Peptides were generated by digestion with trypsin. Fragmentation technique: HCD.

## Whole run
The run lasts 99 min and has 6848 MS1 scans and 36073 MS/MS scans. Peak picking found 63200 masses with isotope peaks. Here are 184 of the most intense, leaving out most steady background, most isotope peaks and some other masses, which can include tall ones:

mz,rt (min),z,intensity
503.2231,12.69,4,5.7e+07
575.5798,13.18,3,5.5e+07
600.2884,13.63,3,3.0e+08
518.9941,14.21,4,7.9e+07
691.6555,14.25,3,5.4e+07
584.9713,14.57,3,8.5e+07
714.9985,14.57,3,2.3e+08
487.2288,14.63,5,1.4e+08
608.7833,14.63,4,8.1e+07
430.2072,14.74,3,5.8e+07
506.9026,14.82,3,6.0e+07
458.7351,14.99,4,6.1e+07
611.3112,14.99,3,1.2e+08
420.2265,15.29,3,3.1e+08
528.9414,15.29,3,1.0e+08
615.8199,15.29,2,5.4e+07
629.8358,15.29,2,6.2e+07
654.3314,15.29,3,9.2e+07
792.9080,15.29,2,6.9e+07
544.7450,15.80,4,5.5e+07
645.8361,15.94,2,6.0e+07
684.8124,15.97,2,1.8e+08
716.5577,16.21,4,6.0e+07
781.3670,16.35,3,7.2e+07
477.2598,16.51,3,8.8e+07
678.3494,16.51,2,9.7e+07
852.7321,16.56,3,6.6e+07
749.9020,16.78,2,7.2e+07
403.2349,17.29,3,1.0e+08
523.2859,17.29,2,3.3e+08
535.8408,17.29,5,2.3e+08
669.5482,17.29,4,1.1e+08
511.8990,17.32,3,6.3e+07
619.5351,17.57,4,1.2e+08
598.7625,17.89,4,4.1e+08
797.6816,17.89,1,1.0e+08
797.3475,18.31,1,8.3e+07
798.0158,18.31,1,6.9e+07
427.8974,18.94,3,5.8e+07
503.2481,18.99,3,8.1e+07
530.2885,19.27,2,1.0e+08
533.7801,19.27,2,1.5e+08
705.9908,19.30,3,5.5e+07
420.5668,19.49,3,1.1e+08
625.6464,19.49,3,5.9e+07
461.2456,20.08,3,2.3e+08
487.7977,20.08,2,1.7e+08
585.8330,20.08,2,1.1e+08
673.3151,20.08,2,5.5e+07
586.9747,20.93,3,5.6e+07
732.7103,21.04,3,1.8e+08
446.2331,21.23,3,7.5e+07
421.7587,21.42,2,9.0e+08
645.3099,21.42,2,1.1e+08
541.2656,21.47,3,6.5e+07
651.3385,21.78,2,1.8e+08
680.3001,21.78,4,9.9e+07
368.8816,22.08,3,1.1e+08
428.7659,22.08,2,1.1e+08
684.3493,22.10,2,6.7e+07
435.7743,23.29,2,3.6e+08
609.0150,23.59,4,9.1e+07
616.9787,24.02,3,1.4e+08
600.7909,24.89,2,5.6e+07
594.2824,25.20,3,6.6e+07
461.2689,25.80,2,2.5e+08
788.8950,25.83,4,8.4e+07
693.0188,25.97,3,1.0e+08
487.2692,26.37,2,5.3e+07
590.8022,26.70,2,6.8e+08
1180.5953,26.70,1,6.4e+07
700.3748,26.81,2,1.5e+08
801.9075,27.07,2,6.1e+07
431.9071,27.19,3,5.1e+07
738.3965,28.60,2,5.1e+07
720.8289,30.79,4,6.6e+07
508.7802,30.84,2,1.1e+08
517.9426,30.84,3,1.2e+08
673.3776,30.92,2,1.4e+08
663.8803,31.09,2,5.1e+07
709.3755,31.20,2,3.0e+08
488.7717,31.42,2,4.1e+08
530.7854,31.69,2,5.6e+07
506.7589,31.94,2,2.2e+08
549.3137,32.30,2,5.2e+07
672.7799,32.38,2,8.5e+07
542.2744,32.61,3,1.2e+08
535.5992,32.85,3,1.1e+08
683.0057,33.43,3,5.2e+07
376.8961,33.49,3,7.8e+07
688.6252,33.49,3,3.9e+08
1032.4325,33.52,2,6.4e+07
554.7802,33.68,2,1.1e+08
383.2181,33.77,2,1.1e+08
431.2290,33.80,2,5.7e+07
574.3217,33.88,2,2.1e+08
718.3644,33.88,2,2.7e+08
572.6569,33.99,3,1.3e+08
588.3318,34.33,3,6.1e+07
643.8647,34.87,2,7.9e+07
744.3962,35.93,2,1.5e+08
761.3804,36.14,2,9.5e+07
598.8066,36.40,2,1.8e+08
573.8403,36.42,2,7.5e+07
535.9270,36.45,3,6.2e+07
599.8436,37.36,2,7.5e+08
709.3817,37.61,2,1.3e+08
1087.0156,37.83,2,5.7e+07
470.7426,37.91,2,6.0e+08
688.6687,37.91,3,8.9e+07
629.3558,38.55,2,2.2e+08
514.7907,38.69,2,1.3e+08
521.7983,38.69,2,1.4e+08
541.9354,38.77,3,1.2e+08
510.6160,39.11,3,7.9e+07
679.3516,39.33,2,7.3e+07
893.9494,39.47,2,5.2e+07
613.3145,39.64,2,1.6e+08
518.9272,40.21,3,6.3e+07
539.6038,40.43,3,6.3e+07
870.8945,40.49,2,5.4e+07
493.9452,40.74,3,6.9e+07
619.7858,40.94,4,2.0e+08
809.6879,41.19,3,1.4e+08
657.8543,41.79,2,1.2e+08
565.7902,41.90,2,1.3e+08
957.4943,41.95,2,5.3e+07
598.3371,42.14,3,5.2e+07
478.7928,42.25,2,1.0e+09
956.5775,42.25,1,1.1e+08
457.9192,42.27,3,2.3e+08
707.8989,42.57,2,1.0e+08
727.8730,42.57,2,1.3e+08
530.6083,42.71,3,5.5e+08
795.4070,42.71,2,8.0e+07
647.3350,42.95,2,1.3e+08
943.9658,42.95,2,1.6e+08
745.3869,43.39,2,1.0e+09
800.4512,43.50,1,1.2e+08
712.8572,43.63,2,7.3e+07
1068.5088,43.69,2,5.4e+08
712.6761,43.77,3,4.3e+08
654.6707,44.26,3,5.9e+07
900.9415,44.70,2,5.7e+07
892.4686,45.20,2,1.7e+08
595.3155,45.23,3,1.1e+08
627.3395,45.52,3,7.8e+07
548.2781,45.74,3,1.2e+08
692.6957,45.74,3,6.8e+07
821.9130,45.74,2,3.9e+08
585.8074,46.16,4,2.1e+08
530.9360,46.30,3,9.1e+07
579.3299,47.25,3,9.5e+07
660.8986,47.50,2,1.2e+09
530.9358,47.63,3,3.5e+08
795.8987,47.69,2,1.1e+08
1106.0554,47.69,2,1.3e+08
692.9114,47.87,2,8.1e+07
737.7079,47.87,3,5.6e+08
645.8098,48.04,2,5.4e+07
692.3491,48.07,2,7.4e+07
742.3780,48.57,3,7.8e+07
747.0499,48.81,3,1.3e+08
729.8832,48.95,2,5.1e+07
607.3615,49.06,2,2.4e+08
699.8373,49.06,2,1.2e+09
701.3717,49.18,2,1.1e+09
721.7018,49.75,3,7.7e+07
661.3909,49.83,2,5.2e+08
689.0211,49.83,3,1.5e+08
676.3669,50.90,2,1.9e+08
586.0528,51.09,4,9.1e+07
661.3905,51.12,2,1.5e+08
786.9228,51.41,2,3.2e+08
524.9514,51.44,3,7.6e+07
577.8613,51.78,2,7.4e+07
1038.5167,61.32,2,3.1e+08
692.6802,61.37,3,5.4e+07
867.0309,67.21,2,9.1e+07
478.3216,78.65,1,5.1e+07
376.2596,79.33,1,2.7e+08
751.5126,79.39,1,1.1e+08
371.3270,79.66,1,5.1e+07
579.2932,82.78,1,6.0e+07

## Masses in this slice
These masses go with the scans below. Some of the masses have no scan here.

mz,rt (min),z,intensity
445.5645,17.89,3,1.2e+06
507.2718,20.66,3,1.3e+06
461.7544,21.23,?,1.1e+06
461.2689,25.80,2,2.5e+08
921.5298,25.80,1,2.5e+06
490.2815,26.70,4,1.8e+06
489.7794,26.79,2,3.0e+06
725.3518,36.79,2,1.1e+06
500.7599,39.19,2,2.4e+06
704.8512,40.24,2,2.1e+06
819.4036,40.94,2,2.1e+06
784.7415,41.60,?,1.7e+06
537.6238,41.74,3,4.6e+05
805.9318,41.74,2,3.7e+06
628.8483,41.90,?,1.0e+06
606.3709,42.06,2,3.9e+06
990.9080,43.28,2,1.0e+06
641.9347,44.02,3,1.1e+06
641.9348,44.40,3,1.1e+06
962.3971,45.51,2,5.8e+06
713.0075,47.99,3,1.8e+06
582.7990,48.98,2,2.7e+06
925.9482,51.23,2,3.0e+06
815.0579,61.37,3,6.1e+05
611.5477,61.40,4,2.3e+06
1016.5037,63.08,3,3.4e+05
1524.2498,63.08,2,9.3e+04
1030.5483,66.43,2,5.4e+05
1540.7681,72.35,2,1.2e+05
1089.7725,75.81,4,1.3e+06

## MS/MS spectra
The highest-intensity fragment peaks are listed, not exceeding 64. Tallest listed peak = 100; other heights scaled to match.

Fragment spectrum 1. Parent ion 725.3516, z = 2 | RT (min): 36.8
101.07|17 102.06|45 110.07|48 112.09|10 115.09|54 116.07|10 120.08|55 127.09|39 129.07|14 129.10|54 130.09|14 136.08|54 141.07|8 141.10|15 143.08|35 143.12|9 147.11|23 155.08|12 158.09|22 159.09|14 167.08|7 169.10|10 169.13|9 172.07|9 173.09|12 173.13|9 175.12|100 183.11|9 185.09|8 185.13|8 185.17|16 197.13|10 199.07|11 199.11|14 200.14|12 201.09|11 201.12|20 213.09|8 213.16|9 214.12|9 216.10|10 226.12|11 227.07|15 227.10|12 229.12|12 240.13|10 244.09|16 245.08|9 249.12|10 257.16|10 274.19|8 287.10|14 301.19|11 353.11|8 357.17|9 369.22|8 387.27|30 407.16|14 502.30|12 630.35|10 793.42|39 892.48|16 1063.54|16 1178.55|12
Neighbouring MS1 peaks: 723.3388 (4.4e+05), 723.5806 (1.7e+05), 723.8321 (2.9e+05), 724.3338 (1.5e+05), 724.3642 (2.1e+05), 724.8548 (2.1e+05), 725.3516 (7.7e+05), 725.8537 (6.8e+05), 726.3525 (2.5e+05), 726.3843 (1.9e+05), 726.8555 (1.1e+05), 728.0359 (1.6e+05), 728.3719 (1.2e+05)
First choice: AAEDGNVYQDLVR
P(correct): 99%
Identified fragments: 175.12 y1, 115.09 a2, 136.08 Imm-Y, 102.06 Imm-E, 793.42 y6, 143.08 b2, 387.27 y3, 158.09 y1-NH3, 101.07 Imm-Q, 1063.54 y9, 892.48 y7, 407.16 int YQD, 287.10 int DGN, 502.30 y4, 112.09 Imm-R-NH3, 257.16 y2-NH3, 630.35 y5, 357.17 int QDL, 274.19 y2

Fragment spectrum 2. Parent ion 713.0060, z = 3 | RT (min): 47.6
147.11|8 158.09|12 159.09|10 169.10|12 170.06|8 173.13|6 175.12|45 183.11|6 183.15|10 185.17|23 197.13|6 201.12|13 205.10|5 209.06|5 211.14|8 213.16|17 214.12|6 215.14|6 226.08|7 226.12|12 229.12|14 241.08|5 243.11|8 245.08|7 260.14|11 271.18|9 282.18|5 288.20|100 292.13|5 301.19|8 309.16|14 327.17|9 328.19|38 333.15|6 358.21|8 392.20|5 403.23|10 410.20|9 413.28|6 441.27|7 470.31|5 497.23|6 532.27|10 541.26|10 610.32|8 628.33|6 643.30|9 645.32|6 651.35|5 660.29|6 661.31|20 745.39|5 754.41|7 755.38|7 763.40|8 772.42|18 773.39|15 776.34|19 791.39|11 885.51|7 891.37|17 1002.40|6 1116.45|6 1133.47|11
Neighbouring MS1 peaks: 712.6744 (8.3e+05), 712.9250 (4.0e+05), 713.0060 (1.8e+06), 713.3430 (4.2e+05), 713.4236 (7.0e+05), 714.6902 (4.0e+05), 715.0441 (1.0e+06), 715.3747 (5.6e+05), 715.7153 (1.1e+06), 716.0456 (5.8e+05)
First choice: no confident match
Several fragments fit a peptide of similar m/z: IPAGTTSYLVNQDDEEDLR, 3+, precursor 712.67. Ions: 175.12 y1, 211.14 b2, 282.18 b3, 288.20 y2, 403.23 y3, 532.27 y4, 628.33 b7, 661.31 y5, 776.34 y6, 791.39 b8, 891.37 y7, 1133.47 y9

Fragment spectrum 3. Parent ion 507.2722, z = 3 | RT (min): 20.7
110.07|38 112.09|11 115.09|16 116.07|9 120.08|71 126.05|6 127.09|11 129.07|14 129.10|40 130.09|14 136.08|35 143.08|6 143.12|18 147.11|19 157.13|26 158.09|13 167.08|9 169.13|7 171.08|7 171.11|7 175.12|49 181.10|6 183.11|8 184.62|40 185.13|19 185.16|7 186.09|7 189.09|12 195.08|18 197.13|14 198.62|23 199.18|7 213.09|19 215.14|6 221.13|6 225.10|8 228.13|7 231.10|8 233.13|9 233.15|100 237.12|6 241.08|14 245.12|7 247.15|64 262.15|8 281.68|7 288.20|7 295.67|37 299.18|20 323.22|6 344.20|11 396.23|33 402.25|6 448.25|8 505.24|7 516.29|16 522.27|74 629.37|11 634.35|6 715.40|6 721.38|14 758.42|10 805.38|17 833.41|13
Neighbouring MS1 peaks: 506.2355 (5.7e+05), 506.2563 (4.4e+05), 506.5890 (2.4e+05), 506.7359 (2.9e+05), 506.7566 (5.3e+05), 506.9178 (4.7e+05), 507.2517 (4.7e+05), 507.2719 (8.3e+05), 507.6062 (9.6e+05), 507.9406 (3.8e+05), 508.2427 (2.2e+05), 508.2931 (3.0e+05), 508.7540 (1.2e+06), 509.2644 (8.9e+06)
First choice: AARPPPPPVDPYSR
P(correct): 99%
Identified fragments: 522.27 y4, 247.15 b5^2+, 175.12 y1, 295.67 b6^2+, 136.08 Imm-Y, 396.23 b4, 198.62 b4^2+, 299.18 b3, 115.09 a2, 158.09 y1-NH3, 833.41 y7, 112.09 Imm-R-NH3, 344.20 b7^2+, 262.15 y2, 245.12 y2-NH3, 505.24 y4-NH3, 143.08 b2

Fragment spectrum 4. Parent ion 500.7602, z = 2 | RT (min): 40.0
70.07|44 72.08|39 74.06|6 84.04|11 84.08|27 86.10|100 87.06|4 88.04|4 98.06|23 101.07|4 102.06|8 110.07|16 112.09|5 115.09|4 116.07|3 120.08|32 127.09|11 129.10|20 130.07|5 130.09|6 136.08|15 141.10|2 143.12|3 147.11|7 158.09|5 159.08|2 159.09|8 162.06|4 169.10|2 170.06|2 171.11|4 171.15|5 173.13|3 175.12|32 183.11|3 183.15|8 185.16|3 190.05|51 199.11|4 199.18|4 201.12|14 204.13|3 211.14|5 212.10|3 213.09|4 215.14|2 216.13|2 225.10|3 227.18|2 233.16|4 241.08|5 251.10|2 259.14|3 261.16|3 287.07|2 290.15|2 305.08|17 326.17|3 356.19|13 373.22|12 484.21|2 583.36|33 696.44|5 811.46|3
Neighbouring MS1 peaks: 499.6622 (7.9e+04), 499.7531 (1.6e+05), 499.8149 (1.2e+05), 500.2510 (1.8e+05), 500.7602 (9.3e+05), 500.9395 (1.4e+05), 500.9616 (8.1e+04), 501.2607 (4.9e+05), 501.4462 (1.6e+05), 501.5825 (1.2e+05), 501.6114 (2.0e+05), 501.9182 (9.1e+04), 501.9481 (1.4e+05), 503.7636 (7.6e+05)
First choice: [Acetyl]-M[Oxidation]DIPIPTR
P(correct): 99%
Identified fragments: 86.10 Imm-L/I, 190.05 b1, 70.07 Imm-P, 583.36 y5, 175.12 y1, 305.08 b2, 356.19 y3-NH3, 373.22 y3, 183.15 int IP-CO, 74.06 Imm-T, 112.09 Imm-R-NH3, 241.08 b2-CH4SO, 158.09 y1-NH3, 211.14 int IP, 696.44 y6, 199.11 int PT, 88.04 Imm-D, 162.06 a1, 171.11 int PT-CO, 811.46 y7, 259.14 y2-NH3, 326.17 int DIP, 287.07 b2-H2O

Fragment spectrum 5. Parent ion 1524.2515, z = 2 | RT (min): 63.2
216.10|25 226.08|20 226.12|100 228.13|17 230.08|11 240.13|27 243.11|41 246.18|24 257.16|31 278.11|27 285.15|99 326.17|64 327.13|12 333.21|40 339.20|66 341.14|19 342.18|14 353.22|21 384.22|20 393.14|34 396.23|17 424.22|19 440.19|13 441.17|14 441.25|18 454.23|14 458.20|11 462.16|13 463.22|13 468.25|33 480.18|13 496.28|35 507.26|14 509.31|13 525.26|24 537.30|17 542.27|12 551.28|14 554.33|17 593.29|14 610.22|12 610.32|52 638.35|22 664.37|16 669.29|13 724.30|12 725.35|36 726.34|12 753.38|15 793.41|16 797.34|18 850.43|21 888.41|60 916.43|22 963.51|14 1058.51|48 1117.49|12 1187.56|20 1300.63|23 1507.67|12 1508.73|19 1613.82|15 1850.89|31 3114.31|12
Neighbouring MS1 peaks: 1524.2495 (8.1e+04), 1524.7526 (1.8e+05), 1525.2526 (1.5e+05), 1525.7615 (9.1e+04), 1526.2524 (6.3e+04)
First choice: GNIVGLNQNTGEPIDPQIEGIYDNYSVK
P(correct): 98%
Identified fragments: 285.15 b3, 339.20 int PQI, 326.17 int PID, 888.41 y7, 610.32 y5, 1058.51 y9, 333.21 y3, 725.35 y6, 496.28 y4, 393.14 int YDN, 468.25 int PQIE, 257.16 a3, 246.18 y2, 525.26 int PQIEG, 1300.63 y11, 638.35 int PQIEGI, 384.22 b4, 1187.56 y10, 1508.73 y13-NH3, 341.14 int DPQ, 424.22 b5-NH3, 441.25 b5, 537.30 b6-NH3, 554.33 b6, 664.37 int PIDPQI, 551.28 int PIDPQ, 593.29 y5-NH3, 454.23 int IDPQ, 463.22 int EGIY, 458.20 int NQNT

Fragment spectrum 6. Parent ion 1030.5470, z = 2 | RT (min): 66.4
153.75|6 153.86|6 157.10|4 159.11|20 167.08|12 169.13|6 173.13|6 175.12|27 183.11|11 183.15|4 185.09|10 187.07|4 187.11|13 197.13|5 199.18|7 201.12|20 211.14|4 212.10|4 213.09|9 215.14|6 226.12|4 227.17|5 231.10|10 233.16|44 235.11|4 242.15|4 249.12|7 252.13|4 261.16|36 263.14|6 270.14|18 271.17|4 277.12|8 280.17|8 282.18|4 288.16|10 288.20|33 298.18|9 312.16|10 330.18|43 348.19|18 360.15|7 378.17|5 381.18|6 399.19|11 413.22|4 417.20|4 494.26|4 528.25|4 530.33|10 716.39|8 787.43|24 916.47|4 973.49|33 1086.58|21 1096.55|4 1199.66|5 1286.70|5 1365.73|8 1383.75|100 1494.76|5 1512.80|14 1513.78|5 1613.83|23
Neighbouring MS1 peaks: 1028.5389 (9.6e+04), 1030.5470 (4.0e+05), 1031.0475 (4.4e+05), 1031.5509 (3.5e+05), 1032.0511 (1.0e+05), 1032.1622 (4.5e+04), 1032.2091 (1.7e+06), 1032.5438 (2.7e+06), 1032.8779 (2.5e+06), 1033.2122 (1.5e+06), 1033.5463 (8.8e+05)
First choice: FLSVTEPSLLGEAGELEIR
P(correct): 99%
Identified fragments: 1383.75 y13, 233.16 a2, 330.18 b3-H2O, 261.16 b2, 288.20 y2, 973.49 y9, 175.12 y1, 787.43 y7, 1613.83 y15, 1086.58 y10, 201.12 int LS, 159.11 int SV-CO, 348.19 b3, 270.14 int SVT-H2O, 1512.80 y14, 187.11 int SV, 167.08 int PS-H2O, 183.11 int LS-H2O, 231.10 int TE, 530.33 y4, 185.09 int PS, 288.16 int SVT, 213.09 int TE-H2O, 298.18 int PSL, 1365.73 y13-H2O, 716.39 y6, 280.17 int PSL-H2O, 199.18 int LL-CO, 173.13 int LS-CO, 1199.66 y11, 227.17 int LL, 1286.70 y12, 157.10 int PS-CO, 187.07 int GE, 271.17 y2-NH3, 916.47 y8

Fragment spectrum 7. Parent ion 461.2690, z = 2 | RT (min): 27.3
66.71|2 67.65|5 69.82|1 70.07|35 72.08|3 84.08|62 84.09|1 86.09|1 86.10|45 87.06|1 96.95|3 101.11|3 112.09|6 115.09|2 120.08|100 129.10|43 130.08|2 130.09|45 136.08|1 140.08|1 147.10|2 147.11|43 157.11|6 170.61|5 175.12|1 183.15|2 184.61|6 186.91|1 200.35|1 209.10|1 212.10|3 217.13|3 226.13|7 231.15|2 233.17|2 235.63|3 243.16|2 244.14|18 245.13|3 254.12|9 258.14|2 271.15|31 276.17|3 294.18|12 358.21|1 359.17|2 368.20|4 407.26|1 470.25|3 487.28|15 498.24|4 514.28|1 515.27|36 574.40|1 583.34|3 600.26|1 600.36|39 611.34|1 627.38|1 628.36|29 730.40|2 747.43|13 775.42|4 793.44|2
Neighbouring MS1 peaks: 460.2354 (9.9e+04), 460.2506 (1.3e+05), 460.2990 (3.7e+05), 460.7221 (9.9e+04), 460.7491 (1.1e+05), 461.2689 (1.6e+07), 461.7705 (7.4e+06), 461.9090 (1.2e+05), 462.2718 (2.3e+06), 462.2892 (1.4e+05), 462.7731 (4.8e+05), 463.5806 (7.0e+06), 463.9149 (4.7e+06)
First choice: RNPFLFK
P(correct): 99%
Identified fragments: 120.08 Imm-F, 84.08 Imm-K-NH3, 86.10 Imm-L/I, 130.09 y1-NH3, 129.10 y1-H2O, 147.11 y1, 600.36 a5, 515.27 b4, 70.07 Imm-P, 271.15 b2, 628.36 b5, 487.28 a4, 747.43 a6, 294.18 y2, 254.12 b2-NH3, 112.09 Imm-R-NH3, 775.42 b6, 368.20 b3, 498.24 b4-NH3, 212.10 int NP, 217.13 int PF-CO, 245.13 int PF, 101.11 Imm-K, 276.17 y2-H2O, 243.16 a2, 359.17 int NPF, 258.14 b4^2+, 87.06 Imm-N, 358.21 int PFL, 407.26 y3

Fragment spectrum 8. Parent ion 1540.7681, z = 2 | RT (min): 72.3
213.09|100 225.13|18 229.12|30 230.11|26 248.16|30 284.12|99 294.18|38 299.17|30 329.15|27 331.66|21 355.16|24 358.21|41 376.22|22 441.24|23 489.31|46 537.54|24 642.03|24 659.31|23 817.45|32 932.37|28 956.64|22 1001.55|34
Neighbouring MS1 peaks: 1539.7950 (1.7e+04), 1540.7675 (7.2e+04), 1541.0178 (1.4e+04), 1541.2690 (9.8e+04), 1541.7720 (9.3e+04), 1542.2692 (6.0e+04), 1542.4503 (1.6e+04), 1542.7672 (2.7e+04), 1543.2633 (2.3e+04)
First choice: DIAPDAPTLEETNANLDEVAALAQELQTK
P(correct): 60%
Alternative assignments: another sequence or form, probability 40%
Identified fragments: 284.12 int APD, 489.31 y4, 358.21 y3-H2O, 1001.55 y9, 817.45 y7, 229.12 b2, 248.16 y2, 329.15 int AQE, 355.16 int APDA, 441.24 int PTLE, 376.22 y3

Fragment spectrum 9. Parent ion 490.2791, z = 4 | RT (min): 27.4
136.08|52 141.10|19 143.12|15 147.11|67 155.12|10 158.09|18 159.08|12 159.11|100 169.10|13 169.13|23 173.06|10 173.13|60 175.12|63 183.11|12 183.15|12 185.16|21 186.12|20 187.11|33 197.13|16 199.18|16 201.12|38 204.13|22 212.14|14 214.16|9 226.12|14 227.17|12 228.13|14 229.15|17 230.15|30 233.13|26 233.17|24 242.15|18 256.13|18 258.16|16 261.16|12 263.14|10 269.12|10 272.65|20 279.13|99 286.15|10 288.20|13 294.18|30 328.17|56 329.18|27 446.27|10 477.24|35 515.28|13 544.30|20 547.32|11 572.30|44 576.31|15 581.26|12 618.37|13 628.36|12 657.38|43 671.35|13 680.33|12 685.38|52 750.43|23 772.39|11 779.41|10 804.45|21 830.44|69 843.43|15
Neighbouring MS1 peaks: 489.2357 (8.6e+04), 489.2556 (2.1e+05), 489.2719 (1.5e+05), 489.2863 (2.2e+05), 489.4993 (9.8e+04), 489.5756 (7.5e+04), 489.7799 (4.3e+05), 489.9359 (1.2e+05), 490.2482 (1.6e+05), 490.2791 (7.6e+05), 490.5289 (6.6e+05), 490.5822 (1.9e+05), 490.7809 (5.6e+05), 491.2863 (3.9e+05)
First choice: SVSLQLISATKPDATGK[Carbamidomethyl]GK
P(correct): 70%
Alternative assignments: another sequence or form, probability 30%
Identified fragments: 159.11 a2, 830.44 y8, 147.11 y1, 187.11 b2, 329.18 int SLQ, 204.13 y2, 186.12 y2-H2O, 256.13 b3-H2O, 169.10 b2-H2O, 515.28 b5, 618.37 y6, 183.11 y5^3+, 628.36 b6, 547.32 y5, 446.27 y4

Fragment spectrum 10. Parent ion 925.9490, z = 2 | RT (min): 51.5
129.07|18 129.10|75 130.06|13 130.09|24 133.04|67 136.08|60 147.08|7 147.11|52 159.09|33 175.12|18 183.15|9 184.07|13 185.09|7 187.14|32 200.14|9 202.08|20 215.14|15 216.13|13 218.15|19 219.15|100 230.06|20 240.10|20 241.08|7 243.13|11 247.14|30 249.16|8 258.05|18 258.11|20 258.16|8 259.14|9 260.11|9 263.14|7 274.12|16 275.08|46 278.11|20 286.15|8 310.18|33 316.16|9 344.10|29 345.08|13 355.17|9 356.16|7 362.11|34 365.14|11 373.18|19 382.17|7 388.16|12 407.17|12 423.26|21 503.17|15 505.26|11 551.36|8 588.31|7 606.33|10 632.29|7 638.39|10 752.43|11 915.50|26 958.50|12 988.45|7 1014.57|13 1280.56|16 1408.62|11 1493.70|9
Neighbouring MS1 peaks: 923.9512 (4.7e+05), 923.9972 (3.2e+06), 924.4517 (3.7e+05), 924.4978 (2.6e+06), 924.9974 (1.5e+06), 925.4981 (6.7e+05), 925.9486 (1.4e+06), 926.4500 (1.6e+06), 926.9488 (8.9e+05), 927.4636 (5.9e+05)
First choice: not identified

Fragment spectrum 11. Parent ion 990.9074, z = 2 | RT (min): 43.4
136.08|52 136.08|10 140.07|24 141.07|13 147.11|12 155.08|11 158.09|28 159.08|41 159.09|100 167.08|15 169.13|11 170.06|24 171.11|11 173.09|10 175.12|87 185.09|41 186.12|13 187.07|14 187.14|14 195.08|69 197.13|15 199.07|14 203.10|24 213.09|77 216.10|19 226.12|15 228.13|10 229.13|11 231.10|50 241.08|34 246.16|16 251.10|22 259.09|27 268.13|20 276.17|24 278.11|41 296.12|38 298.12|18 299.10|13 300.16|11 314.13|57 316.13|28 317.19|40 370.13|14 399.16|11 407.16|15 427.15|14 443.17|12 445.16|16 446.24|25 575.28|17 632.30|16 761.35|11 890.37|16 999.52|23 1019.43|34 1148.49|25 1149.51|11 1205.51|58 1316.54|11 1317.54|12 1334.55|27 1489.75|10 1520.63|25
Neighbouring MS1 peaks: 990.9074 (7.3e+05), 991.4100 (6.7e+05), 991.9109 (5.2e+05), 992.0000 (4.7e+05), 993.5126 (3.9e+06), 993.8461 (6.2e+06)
First choice: ETTEWEWEEE[Carbamidomethyl]EEAAR
P(correct): 35%
Alternative assignments: ETTEWEWEEEE[Carbamidomethyl]EAAR, probability 35%; another sequence or form, probability 30%
Same sequence; the site is what is uncertain.
Identified fragments for the leading candidate: 159.09 Imm-W, 175.12 y1, 213.09 b2-H2O, 1205.51 y9, 314.13 b3-H2O, 231.10 b2, 317.19 y3, 1019.43 y8, 241.08 int EE-H2O, 158.09 y1-NH3, 1334.55 y10, 259.09 int EE, 446.24 y4, 1520.63 y11, 203.10 a2, 575.28 y5, 246.16 y2, 443.17 b4-H2O, 1317.54 y10-H2O isotope, 1316.54 y10-H2O, 229.13 y2-NH3, 761.35 y6

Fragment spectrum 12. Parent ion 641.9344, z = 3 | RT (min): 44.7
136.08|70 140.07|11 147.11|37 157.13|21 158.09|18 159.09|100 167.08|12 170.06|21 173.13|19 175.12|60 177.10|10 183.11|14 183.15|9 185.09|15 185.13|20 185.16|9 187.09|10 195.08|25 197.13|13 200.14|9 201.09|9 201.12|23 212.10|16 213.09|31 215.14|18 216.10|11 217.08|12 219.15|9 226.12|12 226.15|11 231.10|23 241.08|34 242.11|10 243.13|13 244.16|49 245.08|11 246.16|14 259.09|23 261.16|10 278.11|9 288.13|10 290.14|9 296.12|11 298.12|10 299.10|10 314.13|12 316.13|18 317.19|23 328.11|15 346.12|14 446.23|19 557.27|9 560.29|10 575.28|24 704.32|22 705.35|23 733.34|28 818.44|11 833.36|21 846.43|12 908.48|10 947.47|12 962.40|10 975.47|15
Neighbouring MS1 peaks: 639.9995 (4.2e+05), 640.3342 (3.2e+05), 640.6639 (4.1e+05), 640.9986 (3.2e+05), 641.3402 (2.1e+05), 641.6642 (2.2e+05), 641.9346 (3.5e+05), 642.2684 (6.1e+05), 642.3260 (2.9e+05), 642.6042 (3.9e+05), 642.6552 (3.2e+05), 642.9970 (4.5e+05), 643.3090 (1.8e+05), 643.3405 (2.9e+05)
First choice: ETTEWEWEEEEEAAR
P(correct): 99%
Identified fragments: 159.09 Imm-W, 175.12 y1, 213.09 b2-H2O, 575.28 y5, 317.19 y3, 231.10 b2, 704.32 y6, 833.36 y7, 446.23 y4, 158.09 y1-NH3, 246.16 y2, 314.13 b3-H2O, 962.40 prec^2+, 557.27 y5-H2O

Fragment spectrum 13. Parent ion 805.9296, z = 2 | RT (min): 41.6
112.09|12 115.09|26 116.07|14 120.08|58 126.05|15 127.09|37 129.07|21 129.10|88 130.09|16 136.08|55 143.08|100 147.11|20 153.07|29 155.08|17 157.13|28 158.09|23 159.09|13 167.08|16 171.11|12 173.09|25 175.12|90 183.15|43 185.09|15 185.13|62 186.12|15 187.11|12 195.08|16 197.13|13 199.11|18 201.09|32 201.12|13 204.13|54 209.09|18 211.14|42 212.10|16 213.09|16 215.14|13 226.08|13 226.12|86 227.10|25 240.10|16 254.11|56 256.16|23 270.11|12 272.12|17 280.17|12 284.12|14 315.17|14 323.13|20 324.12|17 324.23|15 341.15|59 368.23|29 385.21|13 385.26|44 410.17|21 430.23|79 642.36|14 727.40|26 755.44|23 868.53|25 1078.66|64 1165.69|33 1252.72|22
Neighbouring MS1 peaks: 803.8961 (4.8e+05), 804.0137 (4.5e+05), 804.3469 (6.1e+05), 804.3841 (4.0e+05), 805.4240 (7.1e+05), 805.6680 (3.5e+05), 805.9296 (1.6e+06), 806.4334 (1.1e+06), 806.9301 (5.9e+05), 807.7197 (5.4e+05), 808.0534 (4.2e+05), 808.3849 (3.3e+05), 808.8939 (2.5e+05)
First choice: LAAELGDNVPSLPEGK picked at isotope +1
P(correct): 90%
Identified fragments: 129.10 y1-H2O, 430.23 y4, 185.13 b2, 204.13 y2, 157.13 a2, 727.40 y7, 256.16 b3, 147.11 y1, 130.09 y1-NH3, 186.12 y2-H2O, 315.17 y3-H2O, 385.21 b4, 187.11 y2-NH3

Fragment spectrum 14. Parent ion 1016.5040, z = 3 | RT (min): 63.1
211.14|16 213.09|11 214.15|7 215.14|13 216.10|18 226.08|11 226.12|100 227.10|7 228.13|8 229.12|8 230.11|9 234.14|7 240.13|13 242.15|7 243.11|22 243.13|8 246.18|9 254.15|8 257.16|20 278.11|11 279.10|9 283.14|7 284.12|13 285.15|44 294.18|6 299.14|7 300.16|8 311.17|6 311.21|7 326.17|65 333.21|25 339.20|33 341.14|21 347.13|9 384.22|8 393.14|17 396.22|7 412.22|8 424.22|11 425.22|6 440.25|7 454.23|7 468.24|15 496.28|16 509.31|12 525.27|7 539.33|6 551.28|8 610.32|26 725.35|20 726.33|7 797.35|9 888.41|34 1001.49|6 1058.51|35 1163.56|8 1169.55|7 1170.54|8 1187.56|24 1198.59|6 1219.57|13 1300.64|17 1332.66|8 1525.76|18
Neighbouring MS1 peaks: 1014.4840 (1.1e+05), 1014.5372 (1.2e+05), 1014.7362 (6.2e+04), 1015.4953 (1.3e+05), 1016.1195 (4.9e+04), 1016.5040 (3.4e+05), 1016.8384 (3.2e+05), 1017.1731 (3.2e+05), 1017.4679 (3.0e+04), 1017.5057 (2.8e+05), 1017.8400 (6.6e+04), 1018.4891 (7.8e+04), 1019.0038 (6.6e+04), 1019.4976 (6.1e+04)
The same neutral mass as scan 5, at another charge and at about the same time. The peaks in common include scan 5's y3, y4, y5, y6, y7, y9, y10 and y11.
First choice: GNIVGLNQNTGEPIDPQIEGIYDNYSVK
P(correct): 90%
Identified fragments: 326.17 int PID, 285.15 b3, 1058.51 y9, 888.41 y7, 339.20 int PQI, 610.32 y5, 333.21 y3, 1187.56 y10, 341.14 int DPQ, 257.16 a3, 725.35 y6, 1525.76 y13, 393.14 int YDN, 1300.64 y11, 496.28 y4, 468.24 int PQIE, 284.12 int GEP, 424.22 b5-NH3, 246.18 y2, 551.28 int PIDPQ, 300.16 int IEG, 1170.54 y10-NH3, 384.22 b4, 454.23 int IDPQ, 1169.55 y10-H2O, 525.27 int PQIEG, 1001.49 y8

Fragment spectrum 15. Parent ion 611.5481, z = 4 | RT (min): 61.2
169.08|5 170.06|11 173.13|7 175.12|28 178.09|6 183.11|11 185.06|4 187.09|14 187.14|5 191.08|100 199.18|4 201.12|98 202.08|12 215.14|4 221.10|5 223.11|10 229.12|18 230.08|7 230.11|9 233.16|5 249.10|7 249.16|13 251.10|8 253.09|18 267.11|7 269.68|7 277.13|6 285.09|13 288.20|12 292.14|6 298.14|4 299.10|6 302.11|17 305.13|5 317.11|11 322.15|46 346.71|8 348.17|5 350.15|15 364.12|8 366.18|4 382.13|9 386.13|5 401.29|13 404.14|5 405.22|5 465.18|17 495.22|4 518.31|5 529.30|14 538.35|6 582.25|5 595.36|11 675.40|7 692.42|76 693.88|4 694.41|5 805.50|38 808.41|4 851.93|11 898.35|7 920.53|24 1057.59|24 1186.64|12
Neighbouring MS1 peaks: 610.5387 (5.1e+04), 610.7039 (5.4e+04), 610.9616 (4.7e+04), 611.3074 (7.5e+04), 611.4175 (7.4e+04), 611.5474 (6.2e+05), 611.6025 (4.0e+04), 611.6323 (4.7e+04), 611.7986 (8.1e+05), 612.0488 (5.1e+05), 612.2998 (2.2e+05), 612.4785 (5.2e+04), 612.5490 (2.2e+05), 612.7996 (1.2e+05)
First choice: YWDLYSNDSLEHDLPGHLLR
P(correct): 99%
Identified fragments: 201.12 int SL, 692.42 y6, 322.15 a2, 805.50 y7, 175.12 y1, 1057.59 y9, 920.53 y8, 253.09 int HD, 229.12 int DL, 302.11 int WD, 465.18 b3, 350.15 b2, 529.30 y9^2+, 401.29 y3, 288.20 y2, 1186.64 y10, 202.08 int SN, 851.93 y15^2+, 595.36 y5, 317.11 int SND, 183.11 int SL-H2O, 223.11 int YS-CO, 382.13 int EHD, 364.12 int EHD-H2O, 346.71 y6^2+, 251.10 int YS, 173.13 int SL-CO, 675.40 y6-NH3, 249.10 int EH-H2O, 230.08 int ND, 267.11 int EH, 269.68 y4^2+, 538.35 y4, 292.14 int PGH, 299.10 int SND-H2O, 405.22 int LPGH, 518.31 int PGHLL, 404.14 int SNDS, 366.18 int HDL, 693.88 y12^2+, 808.41 y14^2+, 495.22 int LEHD

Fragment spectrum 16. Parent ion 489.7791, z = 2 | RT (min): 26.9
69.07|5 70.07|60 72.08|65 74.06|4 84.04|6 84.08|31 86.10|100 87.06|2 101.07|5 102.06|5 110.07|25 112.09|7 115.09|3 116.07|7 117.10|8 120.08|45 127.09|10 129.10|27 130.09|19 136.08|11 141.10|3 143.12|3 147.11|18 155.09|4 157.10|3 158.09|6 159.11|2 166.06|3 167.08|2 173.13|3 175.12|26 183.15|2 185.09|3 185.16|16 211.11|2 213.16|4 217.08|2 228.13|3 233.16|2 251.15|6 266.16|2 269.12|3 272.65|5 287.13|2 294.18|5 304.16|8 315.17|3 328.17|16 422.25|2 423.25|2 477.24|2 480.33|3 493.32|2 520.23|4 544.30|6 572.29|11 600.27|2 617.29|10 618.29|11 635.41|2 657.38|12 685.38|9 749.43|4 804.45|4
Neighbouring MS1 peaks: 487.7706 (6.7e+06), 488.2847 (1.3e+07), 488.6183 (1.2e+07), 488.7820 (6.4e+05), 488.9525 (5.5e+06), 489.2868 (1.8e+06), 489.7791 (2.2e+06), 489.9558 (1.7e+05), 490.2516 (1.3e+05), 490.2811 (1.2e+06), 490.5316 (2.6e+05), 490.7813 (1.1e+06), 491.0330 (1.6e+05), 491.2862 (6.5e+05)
First choice: [Carbamidomethyl]-RNPFLFK
P(correct): 30%
Alternative assignments: another sequence or form, probability 70%
Identified fragments: 86.10 Imm-L/I, 70.07 Imm-P, 120.08 Imm-F, 84.08 Imm-K-NH3, 129.10 y1-H2O, 130.09 y1-NH3, 147.11 y1, 328.17 b2, 657.38 a5, 572.29 b4, 685.38 b5, 112.09 Imm-R-NH3, 544.30 a4, 294.18 y2, 87.06 Imm-N

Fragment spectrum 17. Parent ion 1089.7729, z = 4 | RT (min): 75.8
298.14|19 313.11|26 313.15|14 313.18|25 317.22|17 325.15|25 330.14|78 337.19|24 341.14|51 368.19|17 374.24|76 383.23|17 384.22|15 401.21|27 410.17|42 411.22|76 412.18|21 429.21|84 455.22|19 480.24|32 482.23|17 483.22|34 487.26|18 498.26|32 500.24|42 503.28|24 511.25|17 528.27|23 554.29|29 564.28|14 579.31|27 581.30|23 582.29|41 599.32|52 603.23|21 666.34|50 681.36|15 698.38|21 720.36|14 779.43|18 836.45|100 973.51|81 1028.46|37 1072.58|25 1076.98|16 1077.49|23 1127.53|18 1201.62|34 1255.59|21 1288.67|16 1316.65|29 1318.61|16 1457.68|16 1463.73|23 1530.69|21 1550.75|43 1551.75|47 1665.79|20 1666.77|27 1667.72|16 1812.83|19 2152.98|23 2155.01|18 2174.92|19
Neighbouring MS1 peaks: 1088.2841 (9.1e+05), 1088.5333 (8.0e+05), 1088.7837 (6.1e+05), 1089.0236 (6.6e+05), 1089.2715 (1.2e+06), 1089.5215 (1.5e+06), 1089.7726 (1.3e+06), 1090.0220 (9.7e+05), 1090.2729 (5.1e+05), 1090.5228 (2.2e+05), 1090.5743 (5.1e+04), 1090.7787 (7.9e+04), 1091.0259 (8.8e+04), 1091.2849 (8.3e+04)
First choice: unknown

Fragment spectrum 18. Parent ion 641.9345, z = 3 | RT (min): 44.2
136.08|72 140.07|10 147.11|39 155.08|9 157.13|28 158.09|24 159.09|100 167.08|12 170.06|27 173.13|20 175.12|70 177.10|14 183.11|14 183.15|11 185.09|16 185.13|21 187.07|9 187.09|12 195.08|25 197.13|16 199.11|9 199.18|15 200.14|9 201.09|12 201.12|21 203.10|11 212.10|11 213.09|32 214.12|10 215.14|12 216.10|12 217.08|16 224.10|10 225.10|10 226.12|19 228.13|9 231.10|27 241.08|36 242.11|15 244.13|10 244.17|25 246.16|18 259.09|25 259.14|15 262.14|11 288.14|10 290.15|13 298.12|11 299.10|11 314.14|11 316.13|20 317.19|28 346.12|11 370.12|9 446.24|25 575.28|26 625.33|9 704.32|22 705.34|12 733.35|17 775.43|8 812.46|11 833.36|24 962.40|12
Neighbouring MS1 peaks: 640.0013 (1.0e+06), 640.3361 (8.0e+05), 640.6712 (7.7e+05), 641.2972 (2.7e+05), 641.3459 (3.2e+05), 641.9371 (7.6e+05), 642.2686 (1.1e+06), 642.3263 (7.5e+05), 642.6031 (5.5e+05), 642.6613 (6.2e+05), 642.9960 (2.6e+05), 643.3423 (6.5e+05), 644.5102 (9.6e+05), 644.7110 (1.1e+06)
The same precursor as scan 12 and at about the same time. Shared peaks include that scan's b2, y1, y2, y3, y4, y5, y6 and y7.
First choice: ETTEWEWEEEEEAAR
P(correct): 99%
Identified fragments: 159.09 Imm-W, 175.12 y1, 213.09 b2-H2O, 317.19 y3, 231.10 b2, 575.28 y5, 446.24 y4, 158.09 y1-NH3, 833.36 y7, 704.32 y6, 246.16 y2, 962.40 prec^2+, 203.10 a2, 314.14 b3-H2O

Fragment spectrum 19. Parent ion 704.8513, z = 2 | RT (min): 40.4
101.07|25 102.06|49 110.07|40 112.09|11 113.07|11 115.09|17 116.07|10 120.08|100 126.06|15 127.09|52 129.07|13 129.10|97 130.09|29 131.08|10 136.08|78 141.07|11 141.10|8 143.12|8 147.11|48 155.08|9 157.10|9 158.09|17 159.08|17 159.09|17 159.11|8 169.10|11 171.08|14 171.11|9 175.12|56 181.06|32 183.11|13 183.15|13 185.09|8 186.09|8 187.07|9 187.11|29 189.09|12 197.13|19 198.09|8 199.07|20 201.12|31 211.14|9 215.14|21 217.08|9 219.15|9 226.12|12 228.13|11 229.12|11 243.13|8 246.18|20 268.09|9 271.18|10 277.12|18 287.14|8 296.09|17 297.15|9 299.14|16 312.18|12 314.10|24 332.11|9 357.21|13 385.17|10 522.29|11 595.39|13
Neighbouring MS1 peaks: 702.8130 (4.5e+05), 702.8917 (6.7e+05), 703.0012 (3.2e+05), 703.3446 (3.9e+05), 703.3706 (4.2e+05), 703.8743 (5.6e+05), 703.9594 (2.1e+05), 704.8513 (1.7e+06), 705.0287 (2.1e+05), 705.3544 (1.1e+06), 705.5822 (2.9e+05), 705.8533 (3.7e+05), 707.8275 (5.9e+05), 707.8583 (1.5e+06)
First choice: ESDVGTGAGLFEVK
P(correct): 90%
Identified fragments: 120.08 Imm-F, 129.10 y1-H2O, 102.06 a1, 147.11 y1, 130.09 y1-NH3, 314.10 b3-H2O, 246.18 y2, 199.07 b2-H2O, 357.21 y3-H2O, 189.09 a2, 522.29 y4, 332.11 b3, 217.08 b2, 287.14 int GTGA, 186.09 int GAG

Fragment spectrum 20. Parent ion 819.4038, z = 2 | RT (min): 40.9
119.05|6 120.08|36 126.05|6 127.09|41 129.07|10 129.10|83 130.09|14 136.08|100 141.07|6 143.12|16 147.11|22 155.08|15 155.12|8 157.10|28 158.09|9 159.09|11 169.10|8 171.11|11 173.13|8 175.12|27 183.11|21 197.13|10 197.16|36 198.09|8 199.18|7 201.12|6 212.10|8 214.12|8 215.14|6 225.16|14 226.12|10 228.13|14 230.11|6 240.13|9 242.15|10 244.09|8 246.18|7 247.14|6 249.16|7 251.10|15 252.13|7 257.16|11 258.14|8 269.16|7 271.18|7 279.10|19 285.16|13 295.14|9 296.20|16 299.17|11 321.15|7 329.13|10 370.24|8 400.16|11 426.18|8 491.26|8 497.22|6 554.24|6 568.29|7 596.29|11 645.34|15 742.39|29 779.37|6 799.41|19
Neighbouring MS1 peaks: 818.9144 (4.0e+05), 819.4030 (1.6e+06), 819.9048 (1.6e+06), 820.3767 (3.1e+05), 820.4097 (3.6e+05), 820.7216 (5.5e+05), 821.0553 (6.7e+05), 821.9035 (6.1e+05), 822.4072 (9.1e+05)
First choice: GVAGLYDYGPPGC[Propionamide]AVK
P(correct): 70%
Alternative assignments: another sequence or form, probability 30%
Identified fragments: 136.08 Imm-Y, 129.10 a2, 742.39 y7, 157.10 b2, 147.11 y1, 799.41 y8, 645.34 y6, 228.13 b3, 130.09 y1-NH3, 285.16 b4, 257.16 a4, 400.16 int PGC[Propionamide]A, 596.29 int PPGC[Propionamide]AV, 329.13 int PGC[Propionamide], 242.15 int AGL, 426.18 int PPGC[Propionamide], 491.26 y4, 252.13 int GPP, 246.18 y2, 497.22 int PPGC[Propionamide]A

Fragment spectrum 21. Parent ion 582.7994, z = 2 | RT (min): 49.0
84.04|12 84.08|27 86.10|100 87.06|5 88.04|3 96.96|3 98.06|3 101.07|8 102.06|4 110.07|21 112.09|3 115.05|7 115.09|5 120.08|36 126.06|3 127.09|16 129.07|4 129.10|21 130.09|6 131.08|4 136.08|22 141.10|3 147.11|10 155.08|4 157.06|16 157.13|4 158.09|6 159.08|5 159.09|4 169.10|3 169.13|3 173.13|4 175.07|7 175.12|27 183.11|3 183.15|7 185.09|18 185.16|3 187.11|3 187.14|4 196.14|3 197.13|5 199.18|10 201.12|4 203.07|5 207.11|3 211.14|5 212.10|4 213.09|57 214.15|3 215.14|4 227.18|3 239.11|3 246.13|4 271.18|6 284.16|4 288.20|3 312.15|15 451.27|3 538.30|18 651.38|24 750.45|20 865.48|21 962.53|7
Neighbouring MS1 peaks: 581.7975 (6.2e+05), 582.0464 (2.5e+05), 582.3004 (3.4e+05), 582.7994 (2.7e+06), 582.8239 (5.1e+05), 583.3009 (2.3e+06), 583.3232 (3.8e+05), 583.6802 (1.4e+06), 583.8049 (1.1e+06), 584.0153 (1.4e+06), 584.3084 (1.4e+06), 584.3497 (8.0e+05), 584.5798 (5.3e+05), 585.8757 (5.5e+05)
First choice: SDPDVLSYLR
P(correct): 99%
Identified fragments: 86.10 Imm-L/I, 175.12 y1, 651.38 y5, 136.08 Imm-Y, 865.48 y7, 750.45 y6, 538.30 y4, 312.15 int PDV, 175.07 a2, 962.53 y8, 158.09 y1-NH3, 271.18 y2-NH3, 203.07 b2, 88.04 Imm-D, 451.27 y3, 288.20 y2, 112.09 Imm-R-NH3

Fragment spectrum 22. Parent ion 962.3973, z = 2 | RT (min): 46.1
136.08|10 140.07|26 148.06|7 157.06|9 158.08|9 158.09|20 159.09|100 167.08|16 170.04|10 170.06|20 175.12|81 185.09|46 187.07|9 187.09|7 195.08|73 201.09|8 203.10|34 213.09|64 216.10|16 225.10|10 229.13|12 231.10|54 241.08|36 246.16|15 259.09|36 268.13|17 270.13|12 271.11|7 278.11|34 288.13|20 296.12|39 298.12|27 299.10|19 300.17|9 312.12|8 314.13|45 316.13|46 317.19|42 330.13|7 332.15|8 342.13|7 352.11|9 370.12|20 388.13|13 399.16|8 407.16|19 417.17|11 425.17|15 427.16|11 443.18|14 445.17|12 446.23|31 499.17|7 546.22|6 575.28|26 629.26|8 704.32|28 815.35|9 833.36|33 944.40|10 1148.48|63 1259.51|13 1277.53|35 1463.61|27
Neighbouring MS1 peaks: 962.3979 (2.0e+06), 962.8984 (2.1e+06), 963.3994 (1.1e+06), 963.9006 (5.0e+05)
The same neutral mass as scan 12, in a different charge state. Shared peaks include that scan's b2, y1, y2, y3, y4, y5, y6 and y7.
First choice: ETTEWEWEEEEEAAR
P(correct): 99%
Identified fragments: 159.09 Imm-W, 175.12 y1, 213.09 b2-H2O, 1148.48 y9, 231.10 b2, 316.13 int EW, 314.13 b3-H2O, 317.19 y3, 259.09 int EE, 241.08 int EE-H2O, 1277.53 y10, 203.10 a2, 833.36 y7, 446.23 y4, 704.32 y6, 298.12 int EW-H2O, 1463.61 y11, 575.28 y5, 288.13 int EW-CO, 370.12 int EEE-H2O, 158.09 y1-NH3, 246.16 y2, 443.18 b4-H2O, 388.13 int EEE, 1259.51 y10-H2O, 229.13 y2-NH3, 445.17 int EWE, 427.16 int EWE-H2O, 417.17 int TEW, 300.17 y3-NH3, 815.35 y7-H2O, 312.12 int EEA-H2O, 629.26 b5-H2O, 332.15 b3, 201.09 int EA, 330.13 int EEA, 546.22 int TEWE

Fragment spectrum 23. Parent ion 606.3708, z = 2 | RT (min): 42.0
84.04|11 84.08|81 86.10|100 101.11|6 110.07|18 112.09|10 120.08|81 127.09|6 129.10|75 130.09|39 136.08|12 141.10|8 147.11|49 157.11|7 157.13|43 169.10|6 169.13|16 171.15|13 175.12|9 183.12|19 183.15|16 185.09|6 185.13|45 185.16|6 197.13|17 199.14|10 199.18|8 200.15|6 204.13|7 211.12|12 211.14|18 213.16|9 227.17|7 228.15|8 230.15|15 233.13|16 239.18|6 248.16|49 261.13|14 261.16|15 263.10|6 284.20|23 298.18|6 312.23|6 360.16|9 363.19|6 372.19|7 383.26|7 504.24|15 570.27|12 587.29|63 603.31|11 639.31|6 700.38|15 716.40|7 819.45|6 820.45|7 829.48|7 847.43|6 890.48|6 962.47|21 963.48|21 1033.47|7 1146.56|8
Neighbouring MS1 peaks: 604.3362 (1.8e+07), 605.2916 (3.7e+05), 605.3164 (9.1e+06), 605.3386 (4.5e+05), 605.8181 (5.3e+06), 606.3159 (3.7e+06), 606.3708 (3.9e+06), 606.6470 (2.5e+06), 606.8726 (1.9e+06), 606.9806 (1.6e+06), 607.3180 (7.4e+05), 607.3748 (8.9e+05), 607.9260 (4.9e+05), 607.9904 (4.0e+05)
First choice: AIVVLLVNE[Carbamidomethyl]GK
P(correct): 70%
Alternative assignments: another sequence or form, probability 30%
Identified fragments: 86.10 Imm-L/I, 84.08 Imm-K-NH3, 129.10 y1-H2O, 147.11 y1, 185.13 b2, 157.13 a2, 130.09 y1-NH3, 284.20 b3, 504.24 y4, 603.31 y5, 372.19 y3-H2O, 383.26 b4, 716.40 y6, 204.13 y2, 829.48 y7, 101.11 Imm-K, 312.23 int IVV

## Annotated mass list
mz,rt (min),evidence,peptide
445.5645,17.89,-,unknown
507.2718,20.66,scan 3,AARPPPPPVDPYSR
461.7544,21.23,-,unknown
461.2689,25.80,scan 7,RNPFLFK
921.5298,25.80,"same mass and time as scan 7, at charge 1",RNPFLFK
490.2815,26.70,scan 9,SVSLQLISATKPDATGK[Carbamidomethyl]GK (uncertain)
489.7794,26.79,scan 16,[Carbamidomethyl]-RNPFLFK (only a guess)
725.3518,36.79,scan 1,AAEDGNVYQDLVR
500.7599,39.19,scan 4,[Acetyl]-M[Oxidation]DIPIPTR
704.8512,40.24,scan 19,ESDVGTGAGLFEVK
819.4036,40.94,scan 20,GVAGLYDYGPPGC[Propionamide]AVK (uncertain)
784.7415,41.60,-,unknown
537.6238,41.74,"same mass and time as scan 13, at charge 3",LAAELGDNVPSLPEGK picked at isotope +1
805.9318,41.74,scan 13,LAAELGDNVPSLPEGK picked at isotope +1
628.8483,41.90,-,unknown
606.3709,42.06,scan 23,AIVVLLVNE[Carbamidomethyl]GK (uncertain)
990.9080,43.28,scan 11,ETTEWEWEEE[Carbamidomethyl]EEAAR (only a guess)
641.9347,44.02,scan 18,ETTEWEWEEEEEAAR
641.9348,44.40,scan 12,ETTEWEWEEEEEAAR
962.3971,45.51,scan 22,ETTEWEWEEEEEAAR
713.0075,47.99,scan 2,unknown
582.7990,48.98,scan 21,SDPDVLSYLR
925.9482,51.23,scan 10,unknown
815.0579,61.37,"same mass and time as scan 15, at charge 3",YWDLYSNDSLEHDLPGHLLR
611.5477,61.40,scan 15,YWDLYSNDSLEHDLPGHLLR
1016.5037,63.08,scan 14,GNIVGLNQNTGEPIDPQIEGIYDNYSVK
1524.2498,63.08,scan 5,GNIVGLNQNTGEPIDPQIEGIYDNYSVK
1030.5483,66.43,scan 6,FLSVTEPSLLGEAGELEIR
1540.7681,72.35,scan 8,DIAPDAPTLEETNANLDEVAALAQELQTK (uncertain)
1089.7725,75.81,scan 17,unknown